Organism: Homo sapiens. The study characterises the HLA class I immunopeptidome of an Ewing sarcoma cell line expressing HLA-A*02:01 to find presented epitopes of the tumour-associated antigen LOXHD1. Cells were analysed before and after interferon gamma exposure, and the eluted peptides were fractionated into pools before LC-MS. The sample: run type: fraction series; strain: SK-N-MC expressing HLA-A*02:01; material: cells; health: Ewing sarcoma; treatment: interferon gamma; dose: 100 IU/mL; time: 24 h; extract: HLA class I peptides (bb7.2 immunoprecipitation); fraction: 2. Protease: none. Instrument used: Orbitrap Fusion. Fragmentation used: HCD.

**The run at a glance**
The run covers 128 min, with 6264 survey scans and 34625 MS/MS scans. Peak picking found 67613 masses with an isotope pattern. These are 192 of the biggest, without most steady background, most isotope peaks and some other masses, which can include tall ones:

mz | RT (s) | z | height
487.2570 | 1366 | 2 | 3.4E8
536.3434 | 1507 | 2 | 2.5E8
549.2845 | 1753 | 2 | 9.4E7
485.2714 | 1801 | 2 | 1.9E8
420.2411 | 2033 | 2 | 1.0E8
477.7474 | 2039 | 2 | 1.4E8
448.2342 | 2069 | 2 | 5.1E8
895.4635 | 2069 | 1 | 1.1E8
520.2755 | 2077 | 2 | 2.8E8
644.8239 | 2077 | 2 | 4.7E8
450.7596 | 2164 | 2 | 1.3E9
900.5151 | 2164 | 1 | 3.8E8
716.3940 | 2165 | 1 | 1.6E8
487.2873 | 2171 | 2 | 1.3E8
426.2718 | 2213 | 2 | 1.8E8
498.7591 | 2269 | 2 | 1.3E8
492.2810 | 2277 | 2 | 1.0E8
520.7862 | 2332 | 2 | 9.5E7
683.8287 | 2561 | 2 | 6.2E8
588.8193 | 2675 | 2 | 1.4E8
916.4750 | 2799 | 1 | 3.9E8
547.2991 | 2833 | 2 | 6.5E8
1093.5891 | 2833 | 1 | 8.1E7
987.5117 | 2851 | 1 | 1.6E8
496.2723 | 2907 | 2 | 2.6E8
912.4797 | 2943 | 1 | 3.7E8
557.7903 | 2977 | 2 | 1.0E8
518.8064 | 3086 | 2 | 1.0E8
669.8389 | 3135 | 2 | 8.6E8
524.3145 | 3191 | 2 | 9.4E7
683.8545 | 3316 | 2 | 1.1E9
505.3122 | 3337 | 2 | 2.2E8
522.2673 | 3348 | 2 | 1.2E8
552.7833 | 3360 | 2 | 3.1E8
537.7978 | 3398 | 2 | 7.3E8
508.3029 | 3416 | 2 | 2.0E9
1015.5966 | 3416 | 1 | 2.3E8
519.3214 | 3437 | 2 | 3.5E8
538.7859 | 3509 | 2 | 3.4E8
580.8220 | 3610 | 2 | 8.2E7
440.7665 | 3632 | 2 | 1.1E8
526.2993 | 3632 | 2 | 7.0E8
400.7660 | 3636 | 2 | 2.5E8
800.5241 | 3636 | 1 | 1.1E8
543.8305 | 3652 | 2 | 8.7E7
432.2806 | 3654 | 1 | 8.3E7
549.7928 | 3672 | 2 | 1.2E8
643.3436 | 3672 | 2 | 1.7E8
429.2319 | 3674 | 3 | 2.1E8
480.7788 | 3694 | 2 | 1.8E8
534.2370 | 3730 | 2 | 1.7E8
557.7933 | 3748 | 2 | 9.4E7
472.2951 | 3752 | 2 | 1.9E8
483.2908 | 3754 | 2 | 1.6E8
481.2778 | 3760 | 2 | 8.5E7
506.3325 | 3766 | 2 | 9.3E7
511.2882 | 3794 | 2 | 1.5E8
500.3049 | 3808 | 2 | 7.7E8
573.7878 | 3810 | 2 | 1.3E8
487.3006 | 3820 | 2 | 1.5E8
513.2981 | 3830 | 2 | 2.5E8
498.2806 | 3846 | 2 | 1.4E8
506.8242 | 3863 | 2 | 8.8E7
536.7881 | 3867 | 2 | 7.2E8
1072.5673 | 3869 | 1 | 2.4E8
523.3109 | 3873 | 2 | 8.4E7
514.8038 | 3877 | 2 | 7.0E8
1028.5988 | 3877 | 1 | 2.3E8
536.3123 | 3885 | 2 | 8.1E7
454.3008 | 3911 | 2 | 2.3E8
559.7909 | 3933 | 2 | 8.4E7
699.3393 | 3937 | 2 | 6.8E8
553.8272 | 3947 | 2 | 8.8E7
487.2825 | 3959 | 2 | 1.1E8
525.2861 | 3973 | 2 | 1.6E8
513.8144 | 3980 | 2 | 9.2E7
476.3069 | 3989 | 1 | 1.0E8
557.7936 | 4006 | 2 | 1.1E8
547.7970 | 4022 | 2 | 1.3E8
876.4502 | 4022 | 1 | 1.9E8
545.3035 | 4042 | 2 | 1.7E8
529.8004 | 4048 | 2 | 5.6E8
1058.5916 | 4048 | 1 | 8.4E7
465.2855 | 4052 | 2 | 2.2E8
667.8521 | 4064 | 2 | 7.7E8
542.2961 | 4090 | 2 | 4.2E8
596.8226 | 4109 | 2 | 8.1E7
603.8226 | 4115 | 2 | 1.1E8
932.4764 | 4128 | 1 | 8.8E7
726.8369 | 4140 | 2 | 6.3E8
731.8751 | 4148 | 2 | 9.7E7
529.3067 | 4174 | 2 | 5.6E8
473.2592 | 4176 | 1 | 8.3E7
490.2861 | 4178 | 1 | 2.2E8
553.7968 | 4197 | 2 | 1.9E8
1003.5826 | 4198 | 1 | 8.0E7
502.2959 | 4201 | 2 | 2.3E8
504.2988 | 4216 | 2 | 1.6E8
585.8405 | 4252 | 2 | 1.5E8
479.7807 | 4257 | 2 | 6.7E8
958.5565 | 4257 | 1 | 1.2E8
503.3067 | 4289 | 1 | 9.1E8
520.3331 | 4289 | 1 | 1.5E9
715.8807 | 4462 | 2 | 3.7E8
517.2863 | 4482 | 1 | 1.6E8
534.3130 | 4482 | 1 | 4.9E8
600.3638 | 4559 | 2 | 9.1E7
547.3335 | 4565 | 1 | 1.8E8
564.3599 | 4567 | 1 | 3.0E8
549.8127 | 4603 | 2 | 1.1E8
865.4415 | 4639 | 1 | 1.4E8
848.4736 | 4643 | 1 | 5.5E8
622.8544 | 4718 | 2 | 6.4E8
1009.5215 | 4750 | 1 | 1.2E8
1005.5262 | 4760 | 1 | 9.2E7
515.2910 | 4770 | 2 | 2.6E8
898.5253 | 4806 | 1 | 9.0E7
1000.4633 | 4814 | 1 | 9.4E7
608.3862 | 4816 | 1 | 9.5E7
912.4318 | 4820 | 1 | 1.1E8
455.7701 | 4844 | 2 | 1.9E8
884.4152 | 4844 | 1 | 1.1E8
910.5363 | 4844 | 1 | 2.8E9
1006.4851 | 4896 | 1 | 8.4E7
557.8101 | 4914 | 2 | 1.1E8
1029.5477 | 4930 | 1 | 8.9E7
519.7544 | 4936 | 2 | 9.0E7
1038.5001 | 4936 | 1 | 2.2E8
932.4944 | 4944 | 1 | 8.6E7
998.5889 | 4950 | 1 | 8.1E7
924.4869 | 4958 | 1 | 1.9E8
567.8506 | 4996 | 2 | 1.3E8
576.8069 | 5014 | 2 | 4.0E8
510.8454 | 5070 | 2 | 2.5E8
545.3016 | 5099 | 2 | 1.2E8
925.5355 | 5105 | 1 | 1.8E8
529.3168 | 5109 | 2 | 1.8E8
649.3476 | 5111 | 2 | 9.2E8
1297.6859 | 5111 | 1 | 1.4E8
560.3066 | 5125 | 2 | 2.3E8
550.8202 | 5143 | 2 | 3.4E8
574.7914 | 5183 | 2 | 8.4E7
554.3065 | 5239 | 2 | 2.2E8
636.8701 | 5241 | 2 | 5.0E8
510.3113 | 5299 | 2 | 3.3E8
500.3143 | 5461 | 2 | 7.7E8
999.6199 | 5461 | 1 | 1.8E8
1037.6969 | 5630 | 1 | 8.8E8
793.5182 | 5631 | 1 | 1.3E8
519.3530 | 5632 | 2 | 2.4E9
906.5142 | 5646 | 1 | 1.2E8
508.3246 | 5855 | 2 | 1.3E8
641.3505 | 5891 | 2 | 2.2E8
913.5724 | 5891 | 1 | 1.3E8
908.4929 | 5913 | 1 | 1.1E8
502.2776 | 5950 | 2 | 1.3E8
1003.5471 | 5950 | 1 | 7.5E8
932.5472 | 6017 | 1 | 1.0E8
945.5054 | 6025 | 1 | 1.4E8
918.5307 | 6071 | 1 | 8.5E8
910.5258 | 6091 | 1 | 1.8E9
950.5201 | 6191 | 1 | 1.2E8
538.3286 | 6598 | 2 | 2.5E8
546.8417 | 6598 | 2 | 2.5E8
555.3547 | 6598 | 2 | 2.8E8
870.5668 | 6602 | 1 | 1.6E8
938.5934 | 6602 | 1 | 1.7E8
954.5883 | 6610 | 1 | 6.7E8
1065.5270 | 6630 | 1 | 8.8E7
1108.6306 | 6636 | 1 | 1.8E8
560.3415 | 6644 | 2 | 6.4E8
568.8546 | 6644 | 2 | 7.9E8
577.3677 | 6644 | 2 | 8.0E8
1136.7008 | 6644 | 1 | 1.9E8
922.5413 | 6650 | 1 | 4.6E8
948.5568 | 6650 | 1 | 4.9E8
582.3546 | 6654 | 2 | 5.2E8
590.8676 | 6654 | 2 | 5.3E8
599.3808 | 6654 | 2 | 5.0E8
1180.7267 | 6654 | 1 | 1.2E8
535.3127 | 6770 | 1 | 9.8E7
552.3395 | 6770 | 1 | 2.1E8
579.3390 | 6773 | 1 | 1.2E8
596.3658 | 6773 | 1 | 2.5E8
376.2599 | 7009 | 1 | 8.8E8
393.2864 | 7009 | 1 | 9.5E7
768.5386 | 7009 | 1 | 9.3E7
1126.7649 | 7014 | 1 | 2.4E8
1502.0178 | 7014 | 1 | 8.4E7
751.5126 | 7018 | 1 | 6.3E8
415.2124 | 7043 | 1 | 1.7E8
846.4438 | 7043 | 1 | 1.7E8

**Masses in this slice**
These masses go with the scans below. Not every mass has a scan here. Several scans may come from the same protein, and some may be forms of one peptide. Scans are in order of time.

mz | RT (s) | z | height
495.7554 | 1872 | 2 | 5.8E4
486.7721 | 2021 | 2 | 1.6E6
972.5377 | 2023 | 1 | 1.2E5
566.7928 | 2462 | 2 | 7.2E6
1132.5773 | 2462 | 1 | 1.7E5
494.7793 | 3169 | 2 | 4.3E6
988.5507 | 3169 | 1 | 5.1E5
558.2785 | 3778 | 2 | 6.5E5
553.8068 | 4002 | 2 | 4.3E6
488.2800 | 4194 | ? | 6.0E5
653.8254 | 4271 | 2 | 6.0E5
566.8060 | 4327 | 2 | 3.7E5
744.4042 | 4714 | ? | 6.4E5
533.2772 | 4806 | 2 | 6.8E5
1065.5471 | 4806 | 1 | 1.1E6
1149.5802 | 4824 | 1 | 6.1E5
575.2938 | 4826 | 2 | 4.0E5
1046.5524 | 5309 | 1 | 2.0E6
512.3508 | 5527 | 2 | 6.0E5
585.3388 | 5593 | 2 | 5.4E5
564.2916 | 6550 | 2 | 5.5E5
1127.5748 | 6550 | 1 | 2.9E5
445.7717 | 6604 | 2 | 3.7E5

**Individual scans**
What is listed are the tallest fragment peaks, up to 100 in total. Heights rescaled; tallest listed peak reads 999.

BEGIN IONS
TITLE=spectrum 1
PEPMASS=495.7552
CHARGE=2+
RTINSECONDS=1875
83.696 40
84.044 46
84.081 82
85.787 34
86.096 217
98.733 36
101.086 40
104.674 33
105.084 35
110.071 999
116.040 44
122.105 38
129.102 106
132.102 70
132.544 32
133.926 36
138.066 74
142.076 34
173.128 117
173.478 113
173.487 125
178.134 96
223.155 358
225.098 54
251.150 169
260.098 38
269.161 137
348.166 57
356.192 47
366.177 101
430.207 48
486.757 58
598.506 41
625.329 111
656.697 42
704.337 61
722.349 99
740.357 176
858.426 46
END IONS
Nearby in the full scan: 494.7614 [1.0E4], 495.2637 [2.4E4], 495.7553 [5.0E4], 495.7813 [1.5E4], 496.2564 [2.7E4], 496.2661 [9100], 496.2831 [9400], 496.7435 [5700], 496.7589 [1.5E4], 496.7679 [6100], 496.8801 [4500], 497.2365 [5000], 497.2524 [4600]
Peak annotations: 86.096 is imm(L/I), 110.071 is imm(H), 132.102 is y1, 223.155 is a2, 225.098 is internal SH, 251.150 is b2, 269.161 is y2, 348.166 is b3-18, 356.192 is y3, 366.177 is b3, 430.207 is b8^2, 625.329 is y6, 704.337 is b7-18, 722.349 is b7, 740.357 is y7
Best match: HIDPTASHI
Conf.: 99%
Source protein: Atos homolog protein A (ATOSA, Q32MH5)

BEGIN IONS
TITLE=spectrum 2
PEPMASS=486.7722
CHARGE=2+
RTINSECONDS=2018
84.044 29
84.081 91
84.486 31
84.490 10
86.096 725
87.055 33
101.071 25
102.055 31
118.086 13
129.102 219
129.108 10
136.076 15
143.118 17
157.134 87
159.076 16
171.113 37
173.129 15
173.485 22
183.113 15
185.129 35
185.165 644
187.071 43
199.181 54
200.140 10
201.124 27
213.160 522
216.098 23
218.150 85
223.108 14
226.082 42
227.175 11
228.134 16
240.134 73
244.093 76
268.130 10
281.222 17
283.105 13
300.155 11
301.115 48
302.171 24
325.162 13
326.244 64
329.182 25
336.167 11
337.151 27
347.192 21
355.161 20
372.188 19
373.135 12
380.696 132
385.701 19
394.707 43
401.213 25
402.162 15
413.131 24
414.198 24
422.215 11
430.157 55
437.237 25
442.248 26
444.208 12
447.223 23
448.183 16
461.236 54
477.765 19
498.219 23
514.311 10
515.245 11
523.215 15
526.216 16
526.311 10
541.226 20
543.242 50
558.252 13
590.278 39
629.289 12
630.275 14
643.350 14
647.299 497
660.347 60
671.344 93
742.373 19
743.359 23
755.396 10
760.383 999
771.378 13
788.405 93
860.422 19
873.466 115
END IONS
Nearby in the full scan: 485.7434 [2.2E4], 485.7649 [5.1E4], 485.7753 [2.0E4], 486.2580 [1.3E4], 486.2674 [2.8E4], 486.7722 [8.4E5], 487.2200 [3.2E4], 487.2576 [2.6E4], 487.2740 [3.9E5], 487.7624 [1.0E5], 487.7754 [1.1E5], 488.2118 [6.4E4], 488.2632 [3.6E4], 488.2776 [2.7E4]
Peak annotations: 84.044 is imm(E-18), 84.081 is imm(K-17), 86.096 is imm(L/I), 87.055 is imm(N), 102.055 is imm(E), 143.118 is internal IG-28, 159.076 is internal GE-28, 171.113 is internal IG, 185.165 is a2, 187.071 is internal GE, 199.181 is internal LI-28, 200.140 is y2-18, 201.124 is y2-17, 213.160 is b2, 216.098 is internal EN-28, 218.150 is y2, 226.082 is internal EN-18, 227.175 is internal LI, 244.093 is internal EN, 283.105 is internal GEN-18, 300.155 is internal IGE, 301.115 is internal GEN, 326.244 is b3, 329.182 is y3-18, 347.192 is y3, 372.188 is internal NEK, 373.135 is internal ENE, 380.696 is y7^2, 414.198 is internal IGEN, 430.157 is internal GENE, 437.237 is y8^2, 442.248 is b8^2, 444.208 is y4-17, 461.236 is y4, 477.765 is precursor-18^2, 590.278 is y5, 629.289 is y6-18, 630.275 is y6-17, 647.299 is y6, 742.373 is y7-18, 743.359 is y7-17, 755.396 is b7, 760.383 is y7, 873.466 is y8
Best match: VLIGENEKA
Conf.: 99%
Source protein: Double-stranded RNA-specific adenosine deaminase (ADAR, P55265)

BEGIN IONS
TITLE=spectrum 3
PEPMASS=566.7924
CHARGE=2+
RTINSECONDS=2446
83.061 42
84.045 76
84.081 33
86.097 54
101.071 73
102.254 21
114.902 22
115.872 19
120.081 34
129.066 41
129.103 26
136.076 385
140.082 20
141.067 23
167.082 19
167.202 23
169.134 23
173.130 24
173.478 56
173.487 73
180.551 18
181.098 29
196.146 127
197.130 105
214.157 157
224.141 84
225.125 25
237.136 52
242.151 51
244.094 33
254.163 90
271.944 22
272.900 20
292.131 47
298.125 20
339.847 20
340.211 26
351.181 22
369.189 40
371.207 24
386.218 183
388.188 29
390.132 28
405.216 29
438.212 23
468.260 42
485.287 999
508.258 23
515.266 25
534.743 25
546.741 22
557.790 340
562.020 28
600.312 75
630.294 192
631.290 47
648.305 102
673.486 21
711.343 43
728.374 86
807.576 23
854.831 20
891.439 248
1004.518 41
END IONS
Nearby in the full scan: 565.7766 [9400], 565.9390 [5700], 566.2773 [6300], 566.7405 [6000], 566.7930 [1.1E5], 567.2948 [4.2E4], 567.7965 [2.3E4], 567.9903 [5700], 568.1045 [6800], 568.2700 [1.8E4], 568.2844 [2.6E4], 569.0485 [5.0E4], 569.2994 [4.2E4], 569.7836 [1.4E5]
Peak annotations: 84.045 is imm(Q-17), 86.097 is imm(L/I), 101.071 is a1, 136.076 is imm(Y), 214.157 is a2, 224.141 is b2-18, 225.125 is b2-17, 242.151 is b2, 244.094 is internal QD, 254.163 is internal PR, 292.131 is internal YQ, 369.189 is internal DPR, 371.207 is y3-17, 388.188 is b3-17, 405.216 is b3, 468.260 is y4-17, 485.287 is y4, 508.258 is b8^2, 515.266 is b4-18, 557.790 is precursor-18^2, 600.312 is y5, 630.294 is b5-18, 648.305 is b5, 711.343 is y6-17, 728.374 is y6, 891.439 is y7, 1004.518 is y8
Best match: QLYQDPRNV
Conf.: 99%
Source protein: Transmembrane protein 14B (TMEM14B, Q9NUH8) (or a close relative)

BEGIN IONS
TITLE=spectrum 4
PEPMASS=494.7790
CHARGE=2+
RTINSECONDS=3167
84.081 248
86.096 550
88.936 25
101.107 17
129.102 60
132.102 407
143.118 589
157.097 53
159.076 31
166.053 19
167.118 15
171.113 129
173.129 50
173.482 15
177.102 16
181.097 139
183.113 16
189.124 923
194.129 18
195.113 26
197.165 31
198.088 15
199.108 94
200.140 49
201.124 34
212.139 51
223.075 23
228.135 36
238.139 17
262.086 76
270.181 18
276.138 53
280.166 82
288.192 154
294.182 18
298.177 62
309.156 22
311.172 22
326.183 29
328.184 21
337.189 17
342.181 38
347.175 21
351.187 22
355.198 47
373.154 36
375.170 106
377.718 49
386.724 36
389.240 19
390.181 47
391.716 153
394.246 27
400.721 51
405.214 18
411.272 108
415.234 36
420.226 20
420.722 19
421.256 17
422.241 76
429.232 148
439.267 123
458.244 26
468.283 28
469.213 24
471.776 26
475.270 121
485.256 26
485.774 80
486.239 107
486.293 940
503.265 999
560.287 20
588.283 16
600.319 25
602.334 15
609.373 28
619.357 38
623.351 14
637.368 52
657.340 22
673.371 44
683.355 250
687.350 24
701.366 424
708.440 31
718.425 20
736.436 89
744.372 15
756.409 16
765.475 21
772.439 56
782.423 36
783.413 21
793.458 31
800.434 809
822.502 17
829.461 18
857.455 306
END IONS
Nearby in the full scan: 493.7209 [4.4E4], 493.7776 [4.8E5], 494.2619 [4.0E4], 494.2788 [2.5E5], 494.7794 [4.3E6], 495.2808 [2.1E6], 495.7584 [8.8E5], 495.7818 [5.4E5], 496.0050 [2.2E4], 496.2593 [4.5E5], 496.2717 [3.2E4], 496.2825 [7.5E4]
Peak annotations: 84.081 is imm(K-17), 86.096 is imm(L/I), 101.107 is a1, 129.102 is internal VG-28, 132.102 is y1, 157.097 is internal VG, 171.113 is y2-18, 173.129 is internal TV-28, 181.097 is internal PT-18, 183.113 is internal TV-18, 189.124 is y2, 199.108 is internal PT, 200.140 is internal NI-28, 201.124 is internal TV, 212.139 is b2-64, 228.135 is internal NI, 262.086 is internal M[Oxidation]N, 270.181 is y3-18, 276.138 is b2, 280.166 is internal PTV-18, 288.192 is y3, 298.177 is internal PTV, 326.183 is b3-64, 342.181 is b6-18^2, 351.187 is b6^2, 355.198 is internal PTVG, 373.154 is b3-17, 375.170 is internal M[Oxidation]NI, 389.240 is y4, 390.181 is b3, 391.716 is b7-18^2, 400.721 is b7^2, 420.226 is b8-18^2, 420.722 is b8-17^2, 429.232 is b8^2, 439.267 is b4-64, 468.283 is y5-18, 475.270 is a4, 485.256 is b4-18, 485.774 is precursor-18^2, 486.239 is b4-17, 486.293 is y5, 503.265 is b4, 600.319 is b5, 637.368 is b6-64, 673.371 is a6, 683.355 is b6-18, 701.366 is b6, 736.436 is b7-64, 772.439 is a7, 782.423 is b7-18, 783.413 is b7-17, 793.458 is b8-64, 800.434 is b7, 829.461 is a8, 857.455 is b8
Best match: KM[Oxidation]NIPTVGI
Conf.: 99%
Source protein: Small ribosomal subunit protein uS2m (MRPS2, Q9Y399)

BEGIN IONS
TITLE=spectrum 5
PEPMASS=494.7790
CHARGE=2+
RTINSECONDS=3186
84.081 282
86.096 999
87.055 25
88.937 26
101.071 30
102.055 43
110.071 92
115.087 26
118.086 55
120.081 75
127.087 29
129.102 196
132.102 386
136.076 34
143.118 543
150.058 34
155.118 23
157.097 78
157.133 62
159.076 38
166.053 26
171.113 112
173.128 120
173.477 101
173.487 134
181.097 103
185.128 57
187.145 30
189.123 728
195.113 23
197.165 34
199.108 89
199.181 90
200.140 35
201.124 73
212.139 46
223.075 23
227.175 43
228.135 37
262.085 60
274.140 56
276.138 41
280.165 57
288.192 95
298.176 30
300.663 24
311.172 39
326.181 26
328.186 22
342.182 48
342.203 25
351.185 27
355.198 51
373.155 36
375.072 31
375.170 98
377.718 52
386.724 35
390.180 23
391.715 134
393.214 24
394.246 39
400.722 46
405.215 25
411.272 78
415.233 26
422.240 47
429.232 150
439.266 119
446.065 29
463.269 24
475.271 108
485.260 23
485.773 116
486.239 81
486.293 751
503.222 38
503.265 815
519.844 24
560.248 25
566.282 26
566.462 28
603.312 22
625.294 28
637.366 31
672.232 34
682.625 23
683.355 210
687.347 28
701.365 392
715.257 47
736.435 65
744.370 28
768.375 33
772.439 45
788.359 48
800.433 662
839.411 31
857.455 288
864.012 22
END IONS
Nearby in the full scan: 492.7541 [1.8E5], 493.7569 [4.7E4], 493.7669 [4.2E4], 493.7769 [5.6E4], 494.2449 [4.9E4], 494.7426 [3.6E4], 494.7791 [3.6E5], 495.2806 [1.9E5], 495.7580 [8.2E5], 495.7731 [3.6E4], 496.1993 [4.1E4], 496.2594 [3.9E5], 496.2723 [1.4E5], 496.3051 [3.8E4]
Same precursor as scan 4 and at about the same time. Recurring here: scan 4's b7, b7^2, b8, b8^2, y1, y2, y3 and y5.
Peak annotations: 84.081 is imm(K-17), 86.096 is imm(L/I), 87.055 is imm(N), 129.102 is internal VG-28, 132.102 is y1, 157.097 is internal VG, 171.113 is y2-18, 173.128 is internal TV-28, 181.097 is internal PT-18, 189.123 is y2, 199.108 is internal PT, 200.140 is internal NI-28, 201.124 is internal TV, 212.139 is b2-64, 228.135 is internal NI, 262.085 is internal M[Oxidation]N, 276.138 is b2, 280.165 is internal PTV-18, 288.192 is y3, 298.176 is internal PTV, 300.663 is b5^2, 326.181 is b3-64, 342.182 is b6-18^2, 351.185 is b6^2, 355.198 is internal PTVG, 373.155 is b3-17, 375.170 is internal M[Oxidation]NI, 390.180 is b3, 391.715 is b7-18^2, 400.722 is b7^2, 429.232 is b8^2, 439.266 is b4-64, 475.271 is a4, 485.773 is precursor-18^2, 486.239 is b4-17, 486.293 is y5, 503.265 is b4, 637.366 is b6-64, 683.355 is b6-18, 701.365 is b6, 736.435 is b7-64, 772.439 is a7, 800.433 is b7, 857.455 is b8
Best match: KM[Oxidation]NIPTVGI
Conf.: 99%
Source protein: Small ribosomal subunit protein uS2m (MRPS2, Q9Y399)

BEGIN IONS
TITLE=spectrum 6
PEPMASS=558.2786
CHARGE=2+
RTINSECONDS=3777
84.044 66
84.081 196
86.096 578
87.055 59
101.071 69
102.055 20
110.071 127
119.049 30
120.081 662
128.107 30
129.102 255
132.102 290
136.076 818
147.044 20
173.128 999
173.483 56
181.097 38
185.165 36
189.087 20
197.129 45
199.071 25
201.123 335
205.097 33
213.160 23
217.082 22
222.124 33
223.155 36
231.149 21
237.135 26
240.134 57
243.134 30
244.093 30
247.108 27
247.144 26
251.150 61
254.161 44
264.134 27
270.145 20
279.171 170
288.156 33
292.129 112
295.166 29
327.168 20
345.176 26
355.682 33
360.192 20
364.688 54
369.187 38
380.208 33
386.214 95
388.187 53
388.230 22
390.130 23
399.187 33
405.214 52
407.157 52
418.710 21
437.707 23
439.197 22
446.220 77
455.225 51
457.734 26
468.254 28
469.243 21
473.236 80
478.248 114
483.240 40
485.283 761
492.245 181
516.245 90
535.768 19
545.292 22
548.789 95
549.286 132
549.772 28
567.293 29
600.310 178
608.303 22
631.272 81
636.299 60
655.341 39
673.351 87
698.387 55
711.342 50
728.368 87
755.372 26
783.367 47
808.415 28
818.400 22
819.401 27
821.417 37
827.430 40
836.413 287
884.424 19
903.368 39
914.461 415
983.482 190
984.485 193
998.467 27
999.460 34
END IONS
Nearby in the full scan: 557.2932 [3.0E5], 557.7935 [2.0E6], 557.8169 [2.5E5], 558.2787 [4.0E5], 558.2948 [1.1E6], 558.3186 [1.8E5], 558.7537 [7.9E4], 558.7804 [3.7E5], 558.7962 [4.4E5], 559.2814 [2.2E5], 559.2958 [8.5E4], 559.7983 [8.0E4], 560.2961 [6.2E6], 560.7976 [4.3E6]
Relative to scan 3, the neutral mass is about 17.03 Da lighter. Shared peaks include that scan's y4, y5 and y6. Moved by the same mass: that scan's b3 to 388.187, b5 to 631.272.
Peak annotations: 84.044 is a1, 86.096 is imm(L/I), 87.055 is imm(N), 101.071 is imm(Q), 136.076 is imm(Y), 197.129 is a2, 355.682 is y6-18^2, 360.192 is a3, 364.688 is y6^2, 369.187 is internal DPR, 388.187 is b3, 388.230 is y3, 405.214 is internal LYQ, 407.157 is internal YQD, 437.707 is y7-17^2, 446.220 is y7^2, 468.254 is y4-17, 485.283 is y4, 516.245 is b4, 600.310 is y5, 631.272 is b5, 711.342 is y6-17, 728.368 is y6, 884.424 is b7, 998.467 is b8
Best match: [Gln->pyro-Glu]-QLYQDPRNV
Conf.: 99%
Source protein: Transmembrane protein 14B (TMEM14B, Q9NUH8) (or a close relative)
Looks chimeric with: SLSEKQYFL, charge 2, m/z 557.79; its peaks: 132.102 is y1, 201.123 is b2, 279.171 is y2, 288.156 is b3, 545.292 is b5, 673.351 is b6, 698.387 is y5, 827.430 is y6, 836.413 is b7, 914.461 is y7, 983.482 is b8

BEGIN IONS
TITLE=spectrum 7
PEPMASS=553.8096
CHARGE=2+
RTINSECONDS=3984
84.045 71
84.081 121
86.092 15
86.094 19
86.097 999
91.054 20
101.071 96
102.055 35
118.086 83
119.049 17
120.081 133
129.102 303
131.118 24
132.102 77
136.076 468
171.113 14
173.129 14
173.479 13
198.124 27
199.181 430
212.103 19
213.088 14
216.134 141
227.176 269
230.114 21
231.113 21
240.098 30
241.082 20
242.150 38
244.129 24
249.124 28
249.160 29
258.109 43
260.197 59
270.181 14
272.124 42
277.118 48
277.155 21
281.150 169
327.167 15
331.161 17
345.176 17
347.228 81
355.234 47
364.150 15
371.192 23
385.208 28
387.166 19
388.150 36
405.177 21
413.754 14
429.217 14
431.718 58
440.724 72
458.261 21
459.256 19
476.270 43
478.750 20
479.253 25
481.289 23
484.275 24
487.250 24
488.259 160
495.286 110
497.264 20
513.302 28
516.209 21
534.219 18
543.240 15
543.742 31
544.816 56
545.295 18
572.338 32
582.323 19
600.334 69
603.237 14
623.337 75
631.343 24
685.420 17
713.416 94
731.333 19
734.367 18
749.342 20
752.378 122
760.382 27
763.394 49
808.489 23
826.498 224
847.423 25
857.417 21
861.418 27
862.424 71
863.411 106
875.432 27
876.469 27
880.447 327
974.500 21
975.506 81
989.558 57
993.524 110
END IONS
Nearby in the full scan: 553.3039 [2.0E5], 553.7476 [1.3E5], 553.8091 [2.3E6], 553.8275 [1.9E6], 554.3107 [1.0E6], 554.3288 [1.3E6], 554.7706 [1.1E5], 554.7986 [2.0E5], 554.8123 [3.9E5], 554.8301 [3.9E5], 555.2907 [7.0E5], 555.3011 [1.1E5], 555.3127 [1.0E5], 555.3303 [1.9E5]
Peak annotations: 84.045 is imm(E-18), 84.081 is imm(K-17), 86.097 is imm(L/I), 101.071 is imm(Q), 102.055 is imm(E), 120.081 is imm(F), 132.102 is y1, 198.124 is internal SK-18, 199.181 is a2, 216.134 is internal SK, 227.176 is b2, 230.114 is internal QE-28, 240.098 is internal QE-18, 242.150 is internal LQ, 249.124 is internal EF-28, 258.109 is internal QE, 260.197 is y2, 277.118 is internal EF, 327.167 is internal ESK-18, 345.176 is internal ESK, 347.228 is y3, 355.234 is b3, 364.150 is internal FES, 371.192 is internal LQE, 387.166 is internal QEF-18, 405.177 is internal QEF, 431.718 is y7-18^2, 440.724 is y7^2, 458.261 is y4-18, 476.270 is y4, 479.253 is b8-18^2, 484.275 is b4, 488.259 is b8^2, 497.264 is y8^2, 534.219 is internal QEFE, 545.295 is precursor-17^2, 623.337 is y5, 631.343 is b5, 734.367 is y6-18, 752.378 is y6, 760.382 is b6, 847.423 is b7, 862.424 is y7-18, 863.411 is y7-17, 880.447 is y7, 975.506 is b8, 993.524 is y8
Best match: ILQEFESKL
Conf.: 99%
Source protein: DNA excision repair protein ERCC-6 (ERCC6, Q03468)

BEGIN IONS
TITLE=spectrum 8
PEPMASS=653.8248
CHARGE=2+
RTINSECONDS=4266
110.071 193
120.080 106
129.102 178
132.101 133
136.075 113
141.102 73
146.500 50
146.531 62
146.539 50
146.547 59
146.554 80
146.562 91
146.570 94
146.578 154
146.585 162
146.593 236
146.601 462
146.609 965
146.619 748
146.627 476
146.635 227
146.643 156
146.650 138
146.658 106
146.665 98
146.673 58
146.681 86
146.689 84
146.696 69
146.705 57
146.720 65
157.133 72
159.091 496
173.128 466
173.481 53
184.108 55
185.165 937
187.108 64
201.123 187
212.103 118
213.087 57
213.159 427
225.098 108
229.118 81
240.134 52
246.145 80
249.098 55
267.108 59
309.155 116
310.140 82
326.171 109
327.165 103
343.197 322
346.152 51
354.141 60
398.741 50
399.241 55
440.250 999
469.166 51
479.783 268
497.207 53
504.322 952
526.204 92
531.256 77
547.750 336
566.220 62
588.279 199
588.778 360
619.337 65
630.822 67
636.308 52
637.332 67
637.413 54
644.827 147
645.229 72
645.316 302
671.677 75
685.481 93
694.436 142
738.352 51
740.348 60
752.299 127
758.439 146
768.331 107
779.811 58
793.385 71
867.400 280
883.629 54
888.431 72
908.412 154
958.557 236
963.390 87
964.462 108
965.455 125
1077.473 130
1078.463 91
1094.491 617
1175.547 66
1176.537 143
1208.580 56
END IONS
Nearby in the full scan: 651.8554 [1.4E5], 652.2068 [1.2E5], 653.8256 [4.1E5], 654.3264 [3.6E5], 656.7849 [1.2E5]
Peak annotations: 110.071 is imm(H), 132.101 is y1, 159.091 is imm(W), 185.165 is a2, 213.159 is b2, 229.118 is y2-17, 246.145 is y2, 309.155 is internal PPN, 326.171 is y3-17, 343.197 is y3, 354.141 is internal SHE, 399.241 is b3, 440.250 is y4, 469.166 is internal DSHE, 526.204 is internal WDSH, 531.256 is b9^2, 547.750 is y9^2, 588.279 is b10^2, 644.827 is precursor-18^2, 645.316 is precursor-17^2, 738.352 is b6, 793.385 is y7, 867.400 is b7, 908.412 is y8, 964.462 is b8, 1077.473 is y9-17, 1094.491 is y9, 1175.547 is b10
Best match: VLWDSHEPPNL
Conf.: 99%
Source protein: FRAS1-related extracellular matrix protein 1 (FREM1, Q5H8C1)

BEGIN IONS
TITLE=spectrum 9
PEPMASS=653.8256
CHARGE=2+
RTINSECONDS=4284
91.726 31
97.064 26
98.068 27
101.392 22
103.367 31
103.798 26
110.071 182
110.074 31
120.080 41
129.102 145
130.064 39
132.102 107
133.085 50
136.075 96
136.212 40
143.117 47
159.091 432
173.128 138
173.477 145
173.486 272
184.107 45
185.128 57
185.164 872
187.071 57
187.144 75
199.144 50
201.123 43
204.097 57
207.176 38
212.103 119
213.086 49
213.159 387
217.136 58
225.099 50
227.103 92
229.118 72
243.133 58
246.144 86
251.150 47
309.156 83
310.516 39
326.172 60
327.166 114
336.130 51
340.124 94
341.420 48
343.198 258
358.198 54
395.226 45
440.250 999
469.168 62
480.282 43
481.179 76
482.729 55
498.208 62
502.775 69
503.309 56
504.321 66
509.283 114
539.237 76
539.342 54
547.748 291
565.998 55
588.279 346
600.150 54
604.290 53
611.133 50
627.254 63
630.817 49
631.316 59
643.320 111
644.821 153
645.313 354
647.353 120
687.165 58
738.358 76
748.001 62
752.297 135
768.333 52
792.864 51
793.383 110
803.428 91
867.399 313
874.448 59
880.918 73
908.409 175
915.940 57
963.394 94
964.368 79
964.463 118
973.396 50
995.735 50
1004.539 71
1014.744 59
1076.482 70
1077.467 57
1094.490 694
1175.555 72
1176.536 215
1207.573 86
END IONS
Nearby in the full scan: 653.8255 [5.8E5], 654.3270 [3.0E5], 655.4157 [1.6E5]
The same precursor as scan 8 and at about the same time. Recurring here: that scan's y1, y2, y3, y4, y7, y8, y9 and y9^2.
Peak annotations: 110.071 is imm(H), 132.102 is y1, 159.091 is imm(W), 184.107 is internal PN-28, 185.164 is a2, 212.103 is internal PN, 213.159 is b2, 225.099 is internal SH, 227.103 is internal EP, 229.118 is y2-17, 246.144 is y2, 309.156 is internal PPN, 326.172 is y3-17, 340.124 is internal DSH, 343.198 is y3, 440.250 is y4, 469.168 is internal DSHE, 482.729 is b8^2, 539.237 is y9-17^2, 547.748 is y9^2, 588.279 is b10^2, 604.290 is y10^2, 644.821 is precursor-18^2, 645.313 is precursor-17^2, 738.358 is b6, 793.383 is y7, 867.399 is b7, 908.409 is y8, 1076.482 is y9-18, 1077.467 is y9-17, 1094.490 is y9, 1175.555 is b10, 1207.573 is y10
Best match: VLWDSHEPPNL
Conf.: 99%
Source protein: FRAS1-related extracellular matrix protein 1 (FREM1, Q5H8C1)

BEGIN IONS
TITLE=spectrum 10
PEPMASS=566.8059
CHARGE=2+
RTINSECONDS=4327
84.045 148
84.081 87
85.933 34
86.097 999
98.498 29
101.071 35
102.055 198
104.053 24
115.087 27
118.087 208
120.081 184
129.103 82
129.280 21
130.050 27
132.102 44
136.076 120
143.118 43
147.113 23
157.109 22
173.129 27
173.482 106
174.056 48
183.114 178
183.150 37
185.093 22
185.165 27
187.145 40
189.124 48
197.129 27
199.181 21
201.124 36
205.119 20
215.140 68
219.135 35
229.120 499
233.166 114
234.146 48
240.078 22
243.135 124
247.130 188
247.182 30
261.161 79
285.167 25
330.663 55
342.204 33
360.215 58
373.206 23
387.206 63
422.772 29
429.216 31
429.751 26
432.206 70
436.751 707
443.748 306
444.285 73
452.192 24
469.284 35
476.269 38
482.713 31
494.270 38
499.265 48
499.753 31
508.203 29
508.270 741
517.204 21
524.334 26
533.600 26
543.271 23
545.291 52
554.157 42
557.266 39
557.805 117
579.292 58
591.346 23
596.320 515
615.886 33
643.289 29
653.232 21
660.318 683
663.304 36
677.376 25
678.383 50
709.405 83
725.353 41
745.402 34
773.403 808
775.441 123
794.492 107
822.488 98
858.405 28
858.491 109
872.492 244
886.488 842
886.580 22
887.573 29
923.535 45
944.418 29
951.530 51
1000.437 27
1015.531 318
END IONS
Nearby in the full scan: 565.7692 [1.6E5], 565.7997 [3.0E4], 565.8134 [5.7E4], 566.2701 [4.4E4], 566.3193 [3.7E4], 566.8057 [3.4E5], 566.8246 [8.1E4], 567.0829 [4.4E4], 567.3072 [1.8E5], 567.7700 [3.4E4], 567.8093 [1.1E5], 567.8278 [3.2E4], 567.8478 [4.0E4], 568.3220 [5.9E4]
Peak annotations: 84.045 is imm(E-18), 86.097 is imm(L/I), 101.071 is imm(Q), 102.055 is imm(E), 104.053 is imm(M), 118.087 is y1, 215.140 is internal LE-28, 229.120 is y2-18, 243.135 is internal LE, 247.130 is y2, 285.167 is b2, 330.663 is b5^2, 342.204 is y3-18, 360.215 is y3, 387.206 is b6^2, 432.206 is b3, 443.748 is b7^2, 499.265 is b8-18^2, 499.753 is b8-17^2, 508.270 is b8^2, 545.291 is b4, 557.805 is precursor-18^2, 596.320 is b5-64, 643.289 is b5-17, 660.318 is b5, 709.405 is b6-64, 773.403 is b6, 822.488 is b7-64, 858.491 is a7, 886.488 is b7, 951.530 is b8-64, 1015.531 is b8
Best match: RQM[Oxidation]LDILEV
Conf.: 99%
Source protein: DNA excision repair protein ERCC-6 (ERCC6, Q03468)

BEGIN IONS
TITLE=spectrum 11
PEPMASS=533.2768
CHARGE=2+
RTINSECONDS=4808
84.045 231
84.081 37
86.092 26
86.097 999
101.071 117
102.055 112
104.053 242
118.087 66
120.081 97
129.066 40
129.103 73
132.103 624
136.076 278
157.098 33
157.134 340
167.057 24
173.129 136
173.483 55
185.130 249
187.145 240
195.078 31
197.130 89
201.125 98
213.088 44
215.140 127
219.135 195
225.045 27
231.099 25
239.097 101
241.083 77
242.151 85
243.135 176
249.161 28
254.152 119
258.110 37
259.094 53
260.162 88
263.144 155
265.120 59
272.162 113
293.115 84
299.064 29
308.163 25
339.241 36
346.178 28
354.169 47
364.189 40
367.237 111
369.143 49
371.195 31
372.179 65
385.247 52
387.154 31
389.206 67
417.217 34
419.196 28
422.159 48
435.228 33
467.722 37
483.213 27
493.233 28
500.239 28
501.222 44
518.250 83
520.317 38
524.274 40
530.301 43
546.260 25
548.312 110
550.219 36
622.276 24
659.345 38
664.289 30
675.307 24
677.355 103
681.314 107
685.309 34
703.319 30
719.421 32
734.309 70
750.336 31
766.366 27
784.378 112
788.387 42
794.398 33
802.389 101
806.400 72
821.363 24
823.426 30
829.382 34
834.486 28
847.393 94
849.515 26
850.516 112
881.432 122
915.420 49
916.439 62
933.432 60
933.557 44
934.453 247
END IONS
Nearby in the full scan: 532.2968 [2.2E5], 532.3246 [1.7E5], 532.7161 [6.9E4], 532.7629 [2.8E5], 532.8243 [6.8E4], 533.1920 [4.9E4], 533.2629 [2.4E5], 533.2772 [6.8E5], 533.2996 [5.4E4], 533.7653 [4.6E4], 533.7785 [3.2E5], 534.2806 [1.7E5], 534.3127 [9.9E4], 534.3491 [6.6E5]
Peak annotations: 84.045 is imm(E-18), 86.097 is imm(L/I), 101.071 is imm(Q), 102.055 is imm(E), 132.103 is y1, 136.076 is imm(Y), 157.134 is a2, 173.129 is internal LS-28, 185.130 is b2, 201.125 is internal LS, 231.099 is internal EE-28, 241.083 is internal EE-18, 242.151 is y2-18, 243.135 is y2-17, 254.152 is b3-18, 258.110 is internal EQ, 259.094 is internal EE, 260.162 is y2, 265.120 is internal YE-28, 272.162 is b3, 293.115 is internal YE, 346.178 is internal SLY-18, 364.189 is internal SLY, 367.237 is b4-18, 369.143 is internal EEQ-18, 371.195 is y3-18, 372.179 is y3-17, 385.247 is b4, 387.154 is internal EEQ, 389.206 is y3, 422.159 is internal YEE, 493.233 is internal SLYE, 500.239 is y4-18, 501.222 is y4-17, 518.250 is y4, 520.317 is a5, 524.274 is precursor-18^2, 530.301 is b5-18, 548.312 is b5, 550.219 is internal YEEQ, 659.345 is b6-18, 664.289 is y5-17, 677.355 is b6, 681.314 is y5, 788.387 is b7-18, 794.398 is y6, 806.400 is b7, 881.432 is y7, 934.453 is b8
Best match: ALSLYEEQL
Conf.: 99%
Source protein: Spermine synthase (SMS, P52788)

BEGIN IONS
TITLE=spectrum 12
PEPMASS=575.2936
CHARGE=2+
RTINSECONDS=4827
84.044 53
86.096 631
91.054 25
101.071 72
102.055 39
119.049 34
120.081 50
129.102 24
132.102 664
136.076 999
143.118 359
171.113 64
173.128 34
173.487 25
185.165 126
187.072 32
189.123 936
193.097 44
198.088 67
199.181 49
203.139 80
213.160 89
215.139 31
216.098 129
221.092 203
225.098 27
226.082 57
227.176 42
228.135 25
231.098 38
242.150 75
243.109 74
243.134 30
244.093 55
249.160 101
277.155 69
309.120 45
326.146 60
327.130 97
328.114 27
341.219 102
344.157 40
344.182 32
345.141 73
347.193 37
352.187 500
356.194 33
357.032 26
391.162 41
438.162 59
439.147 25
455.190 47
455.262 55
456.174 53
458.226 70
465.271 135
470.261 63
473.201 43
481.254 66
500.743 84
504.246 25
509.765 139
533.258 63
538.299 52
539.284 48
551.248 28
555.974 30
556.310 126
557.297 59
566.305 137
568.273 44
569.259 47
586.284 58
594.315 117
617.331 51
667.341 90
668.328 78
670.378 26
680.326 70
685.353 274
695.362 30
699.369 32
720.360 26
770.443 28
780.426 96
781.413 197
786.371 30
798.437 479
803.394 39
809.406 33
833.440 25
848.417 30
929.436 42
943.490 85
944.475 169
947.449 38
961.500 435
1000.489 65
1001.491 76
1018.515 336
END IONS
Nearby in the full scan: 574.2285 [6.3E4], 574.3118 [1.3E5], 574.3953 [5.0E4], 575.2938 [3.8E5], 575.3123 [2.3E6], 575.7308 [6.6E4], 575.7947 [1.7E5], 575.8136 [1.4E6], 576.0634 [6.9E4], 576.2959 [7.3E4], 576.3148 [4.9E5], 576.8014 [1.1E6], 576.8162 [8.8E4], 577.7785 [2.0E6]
Peak annotations: 84.044 is imm(E-18), 86.096 is imm(L/I), 102.055 is imm(E), 120.081 is imm(F), 132.102 is y1, 199.181 is a2, 203.139 is y2, 227.176 is b2, 341.219 is b3, 347.193 is y4, 458.226 is y5-18, 470.261 is b4, 533.258 is y6, 617.331 is b5, 680.326 is y7, 786.371 is b7-17, 803.394 is b7, 929.436 is b9-18, 947.449 is b9
Best match: ILNEFGEGSAL
Conf.: 99%
Source protein: Zinc-regulated GTPase metalloprotein activator 1A (ZNG1A, Q9BRT8) (or a close relative)

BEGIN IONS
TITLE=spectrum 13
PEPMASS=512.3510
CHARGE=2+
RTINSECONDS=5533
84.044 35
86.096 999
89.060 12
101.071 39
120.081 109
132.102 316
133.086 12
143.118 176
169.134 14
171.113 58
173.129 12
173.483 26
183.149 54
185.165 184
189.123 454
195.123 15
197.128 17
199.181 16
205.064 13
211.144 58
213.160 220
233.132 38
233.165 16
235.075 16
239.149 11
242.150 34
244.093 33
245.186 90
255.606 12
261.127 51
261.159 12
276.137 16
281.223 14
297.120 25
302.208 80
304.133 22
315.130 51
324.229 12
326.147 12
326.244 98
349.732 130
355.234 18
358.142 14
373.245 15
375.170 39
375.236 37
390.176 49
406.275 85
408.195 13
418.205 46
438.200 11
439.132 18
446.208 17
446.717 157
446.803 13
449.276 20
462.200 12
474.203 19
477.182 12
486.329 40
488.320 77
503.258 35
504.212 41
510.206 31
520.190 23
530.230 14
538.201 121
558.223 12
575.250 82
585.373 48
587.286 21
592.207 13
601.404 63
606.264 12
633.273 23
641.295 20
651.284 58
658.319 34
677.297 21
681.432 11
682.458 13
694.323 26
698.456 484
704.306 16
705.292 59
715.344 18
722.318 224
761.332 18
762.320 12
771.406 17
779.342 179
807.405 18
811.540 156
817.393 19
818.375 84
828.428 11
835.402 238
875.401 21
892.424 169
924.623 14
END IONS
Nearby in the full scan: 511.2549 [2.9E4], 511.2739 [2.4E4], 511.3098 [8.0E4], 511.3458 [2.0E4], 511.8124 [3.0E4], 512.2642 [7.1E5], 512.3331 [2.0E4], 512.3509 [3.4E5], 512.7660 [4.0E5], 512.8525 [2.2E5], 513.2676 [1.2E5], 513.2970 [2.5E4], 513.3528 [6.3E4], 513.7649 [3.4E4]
Peak annotations: 86.096 is imm(L/I), 132.102 is y1, 183.149 is internal LP-28, 185.165 is a2, 211.144 is internal LP, 213.160 is b2, 324.229 is internal ILP, 326.244 is b3, 349.732 is y6^2, 375.236 is y3, 406.275 is y7^2, 446.803 is b8^2, 488.320 is y4, 601.404 is y5, 681.432 is y6-17, 698.456 is y6, 811.540 is y7, 924.623 is y8
Best match: VILPLISRL
Conf.: 95%
Source protein: Sorting nexin-19 (SNX19, Q92543)
Looks chimeric with: M[Oxidation]LNEAFIGL, charge 2, m/z 512.26; its peaks: 189.123 is y2, 261.127 is b2, 302.208 is y3, 375.170 is b3, 449.276 is y4, 504.212 is b4, 575.250 is b5, 722.318 is b6, 835.402 is b7, 892.424 is b8

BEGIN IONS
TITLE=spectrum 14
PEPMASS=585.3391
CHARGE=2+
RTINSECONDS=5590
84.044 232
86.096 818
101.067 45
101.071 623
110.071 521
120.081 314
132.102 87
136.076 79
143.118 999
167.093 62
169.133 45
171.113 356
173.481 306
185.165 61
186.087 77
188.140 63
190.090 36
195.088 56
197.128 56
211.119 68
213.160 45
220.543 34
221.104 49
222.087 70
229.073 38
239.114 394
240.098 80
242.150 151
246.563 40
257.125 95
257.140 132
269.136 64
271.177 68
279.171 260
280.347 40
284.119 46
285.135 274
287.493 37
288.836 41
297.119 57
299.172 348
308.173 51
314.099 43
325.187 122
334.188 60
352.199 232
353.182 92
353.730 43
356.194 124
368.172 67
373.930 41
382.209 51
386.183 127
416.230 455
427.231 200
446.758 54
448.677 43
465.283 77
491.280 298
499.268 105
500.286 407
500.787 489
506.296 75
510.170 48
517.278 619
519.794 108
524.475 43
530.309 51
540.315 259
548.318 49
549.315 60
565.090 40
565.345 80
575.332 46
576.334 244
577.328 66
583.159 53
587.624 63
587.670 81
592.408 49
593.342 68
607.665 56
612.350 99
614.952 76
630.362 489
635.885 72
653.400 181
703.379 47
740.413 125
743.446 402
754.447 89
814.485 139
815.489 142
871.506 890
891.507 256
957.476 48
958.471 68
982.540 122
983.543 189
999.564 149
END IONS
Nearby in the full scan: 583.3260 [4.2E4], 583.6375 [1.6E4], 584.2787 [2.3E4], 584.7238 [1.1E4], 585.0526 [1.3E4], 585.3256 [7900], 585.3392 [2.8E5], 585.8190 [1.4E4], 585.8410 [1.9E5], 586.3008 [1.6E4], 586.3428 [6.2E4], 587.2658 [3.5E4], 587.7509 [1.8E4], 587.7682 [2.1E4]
Peak annotations: 84.044 is imm(Q-17), 86.096 is imm(L/I), 101.071 is imm(Q), 110.071 is imm(H), 120.081 is imm(F), 132.102 is y1, 143.118 is a2, 171.113 is b2, 186.087 is internal QG, 211.119 is internal TH-28, 221.104 is internal TH-18, 239.114 is internal TH, 242.150 is internal LQ, 257.125 is internal QGA, 257.140 is internal HF-28, 271.177 is a3, 279.171 is y2, 285.135 is internal HF, 299.172 is b3, 334.188 is internal LTH-18, 352.199 is internal LTH, 356.194 is b4, 368.172 is internal THF-18, 386.183 is internal THF, 416.230 is y3, 427.231 is b5, 465.283 is internal LLTH, 491.280 is y9-18^2, 499.268 is y4-18, 500.286 is y9^2, 500.787 is y9^2 iso1, 517.278 is y4, 519.794 is b10^2, 540.315 is b6, 548.318 is y10-17^2, 576.334 is precursor-18^2, 612.350 is y5-18, 630.362 is y5, 653.400 is b7, 743.446 is y6, 754.447 is b8, 814.485 is y7, 815.489 is y7 iso1, 871.506 is y8, 891.507 is b9, 982.540 is y9-17, 999.564 is y9
Best match: GLQGALLTHFL
Conf.: 99%
Source protein: Double-stranded RNA-specific adenosine deaminase (ADAR, P55265)

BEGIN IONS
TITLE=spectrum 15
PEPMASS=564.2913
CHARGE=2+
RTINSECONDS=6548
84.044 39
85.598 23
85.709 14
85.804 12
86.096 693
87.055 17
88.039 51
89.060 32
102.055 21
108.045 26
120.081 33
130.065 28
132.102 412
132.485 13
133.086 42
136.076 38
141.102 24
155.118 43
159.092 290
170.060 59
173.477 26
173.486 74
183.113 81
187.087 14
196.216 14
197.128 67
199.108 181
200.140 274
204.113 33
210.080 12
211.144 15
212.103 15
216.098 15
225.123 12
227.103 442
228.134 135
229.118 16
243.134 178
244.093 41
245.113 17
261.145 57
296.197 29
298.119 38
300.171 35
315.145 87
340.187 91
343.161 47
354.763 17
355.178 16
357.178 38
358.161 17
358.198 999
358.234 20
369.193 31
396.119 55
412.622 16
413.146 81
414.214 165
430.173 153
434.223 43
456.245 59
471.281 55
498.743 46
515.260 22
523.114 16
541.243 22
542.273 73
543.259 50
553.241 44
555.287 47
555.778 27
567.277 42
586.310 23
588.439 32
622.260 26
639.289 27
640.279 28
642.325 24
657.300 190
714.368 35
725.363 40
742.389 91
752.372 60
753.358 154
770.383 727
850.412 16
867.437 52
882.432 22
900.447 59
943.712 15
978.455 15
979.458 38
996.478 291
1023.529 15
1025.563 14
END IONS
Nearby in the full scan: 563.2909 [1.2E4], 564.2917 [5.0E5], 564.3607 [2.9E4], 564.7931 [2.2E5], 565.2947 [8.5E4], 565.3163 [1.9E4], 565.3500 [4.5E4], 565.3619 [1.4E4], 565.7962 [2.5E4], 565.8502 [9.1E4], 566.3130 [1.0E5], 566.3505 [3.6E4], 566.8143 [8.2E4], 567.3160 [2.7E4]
Peak annotations: 84.044 is imm(E-18), 86.096 is imm(L/I), 87.055 is a1, 88.039 is imm(D), 102.055 is imm(E), 132.102 is y1, 159.092 is imm(W), 199.108 is internal PE-28, 200.140 is a2, 211.144 is internal LP, 216.098 is internal QD-28, 227.103 is internal PE, 228.134 is b2, 229.118 is internal DL, 243.134 is y2-18, 244.093 is internal QD, 261.145 is y2, 300.171 is internal LW, 315.145 is internal WQ, 340.187 is y3-18, 357.178 is internal QDL, 358.198 is y3, 414.214 is b3, 430.173 is internal WQD, 471.281 is y4, 542.273 is b4, 543.259 is internal LWQD, 555.287 is precursor-18^2, 555.778 is precursor-17^2, 586.310 is y5, 639.289 is b5-18, 640.279 is b5-17, 657.300 is b5, 714.368 is y6, 742.389 is a6, 752.372 is b6-18, 753.358 is b6-17, 770.383 is b6, 850.412 is b7-17, 867.437 is b7, 882.432 is y7-18, 900.447 is y7, 979.458 is b8-17, 996.478 is b8
Best match: NLWQDLPEI
Conf.: 99%
Source protein: Ephexin-1 (NGEF, Q8N5V2)

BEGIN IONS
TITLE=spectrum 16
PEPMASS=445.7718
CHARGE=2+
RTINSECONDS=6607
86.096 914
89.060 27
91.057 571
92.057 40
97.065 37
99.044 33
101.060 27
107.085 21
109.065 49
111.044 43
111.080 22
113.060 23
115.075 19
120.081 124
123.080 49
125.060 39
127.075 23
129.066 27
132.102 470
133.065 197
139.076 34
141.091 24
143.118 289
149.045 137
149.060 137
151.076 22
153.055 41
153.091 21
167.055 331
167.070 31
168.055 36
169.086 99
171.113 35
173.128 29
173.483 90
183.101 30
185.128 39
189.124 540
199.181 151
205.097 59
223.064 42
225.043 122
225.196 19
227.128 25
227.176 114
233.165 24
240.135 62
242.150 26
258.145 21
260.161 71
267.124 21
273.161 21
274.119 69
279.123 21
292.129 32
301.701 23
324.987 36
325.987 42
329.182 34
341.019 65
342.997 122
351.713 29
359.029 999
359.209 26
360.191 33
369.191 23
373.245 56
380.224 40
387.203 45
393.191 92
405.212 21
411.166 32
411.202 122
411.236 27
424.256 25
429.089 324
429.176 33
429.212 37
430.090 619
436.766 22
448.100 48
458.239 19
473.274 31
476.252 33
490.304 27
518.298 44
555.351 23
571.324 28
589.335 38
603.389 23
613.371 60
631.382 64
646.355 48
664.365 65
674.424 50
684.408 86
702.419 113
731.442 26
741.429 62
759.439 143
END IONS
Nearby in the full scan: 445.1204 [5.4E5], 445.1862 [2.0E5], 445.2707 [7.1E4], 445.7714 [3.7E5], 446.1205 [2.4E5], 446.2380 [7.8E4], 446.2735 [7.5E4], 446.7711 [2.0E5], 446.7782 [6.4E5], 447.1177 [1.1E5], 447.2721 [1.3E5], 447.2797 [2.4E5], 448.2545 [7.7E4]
Peak annotations: 86.096 is imm(L/I), 120.081 is imm(F), 132.102 is y1, 143.118 is a2, 171.113 is b2, 189.124 is y2, 240.135 is b3-18, 242.150 is y3-18, 258.145 is b3, 260.161 is y3, 373.245 is y4, 387.203 is b4-18, 405.212 is b4, 436.766 is precursor-18^2, 490.304 is a5, 518.298 is b5, 603.389 is a6, 613.371 is b6-18, 631.382 is b6, 674.424 is a7, 684.408 is b7-18, 702.419 is b7, 731.442 is a8, 741.429 is b8-18, 759.439 is b8
Best match: GLSFILAGL
Conf.: 80%
Close rivals: LLFGSLAGL (10%)

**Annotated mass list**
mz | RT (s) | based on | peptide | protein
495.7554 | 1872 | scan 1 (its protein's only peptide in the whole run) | HIDPTASHI | ATOSA (rests on one peptide)
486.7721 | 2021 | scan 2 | VLIGENEKA | ADAR
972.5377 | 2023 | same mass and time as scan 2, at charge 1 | VLIGENEKA | ADAR
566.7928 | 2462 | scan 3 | QLYQDPRNV | TMEM14B (or a close relative)
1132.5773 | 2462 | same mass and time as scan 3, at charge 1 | QLYQDPRNV | TMEM14B (or a close relative)
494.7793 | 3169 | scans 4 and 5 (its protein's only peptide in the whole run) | KM[Oxidation]NIPTVGI | MRPS2 (rests on one peptide)
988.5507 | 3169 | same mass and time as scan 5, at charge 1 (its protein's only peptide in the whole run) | KM[Oxidation]NIPTVGI | MRPS2 (rests on one peptide)
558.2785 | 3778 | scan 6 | [Gln->pyro-Glu]-QLYQDPRNV | TMEM14B (or a close relative)
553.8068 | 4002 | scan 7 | ILQEFESKL | ERCC6
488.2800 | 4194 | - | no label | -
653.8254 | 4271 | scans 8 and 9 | VLWDSHEPPNL | FREM1
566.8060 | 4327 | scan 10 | RQM[Oxidation]LDILEV | ERCC6
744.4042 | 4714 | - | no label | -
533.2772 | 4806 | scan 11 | ALSLYEEQL | SMS
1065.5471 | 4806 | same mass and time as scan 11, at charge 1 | ALSLYEEQL | SMS
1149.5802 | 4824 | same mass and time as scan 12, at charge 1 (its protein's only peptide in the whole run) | ILNEFGEGSAL | ZNG1A (or a close relative) (rests on one peptide)
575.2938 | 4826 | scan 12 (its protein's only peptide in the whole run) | ILNEFGEGSAL | ZNG1A (or a close relative) (rests on one peptide)
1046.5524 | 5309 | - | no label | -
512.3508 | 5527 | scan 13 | VILPLISRL | SNX19
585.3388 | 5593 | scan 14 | GLQGALLTHFL | ADAR
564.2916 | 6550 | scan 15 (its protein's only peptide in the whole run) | NLWQDLPEI | NGEF (rests on one peptide)
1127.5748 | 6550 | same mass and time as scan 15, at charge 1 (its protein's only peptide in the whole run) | NLWQDLPEI | NGEF (rests on one peptide)
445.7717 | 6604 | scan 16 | GLSFILAGL (uncertain) | -

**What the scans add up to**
- Scans 2 and 14: 2 peptides of Double-stranded RNA-specific adenosine deaminase (ADAR, P55265). These scans cover residues 791-799 and 1047-1057 of its 1226 residues.
- Scans 7 and 10: 2 peptides of DNA excision repair protein ERCC-6 (ERCC6, Q03468). These scans cover residues 865-873 and 1450-1458 of its 1493 residues.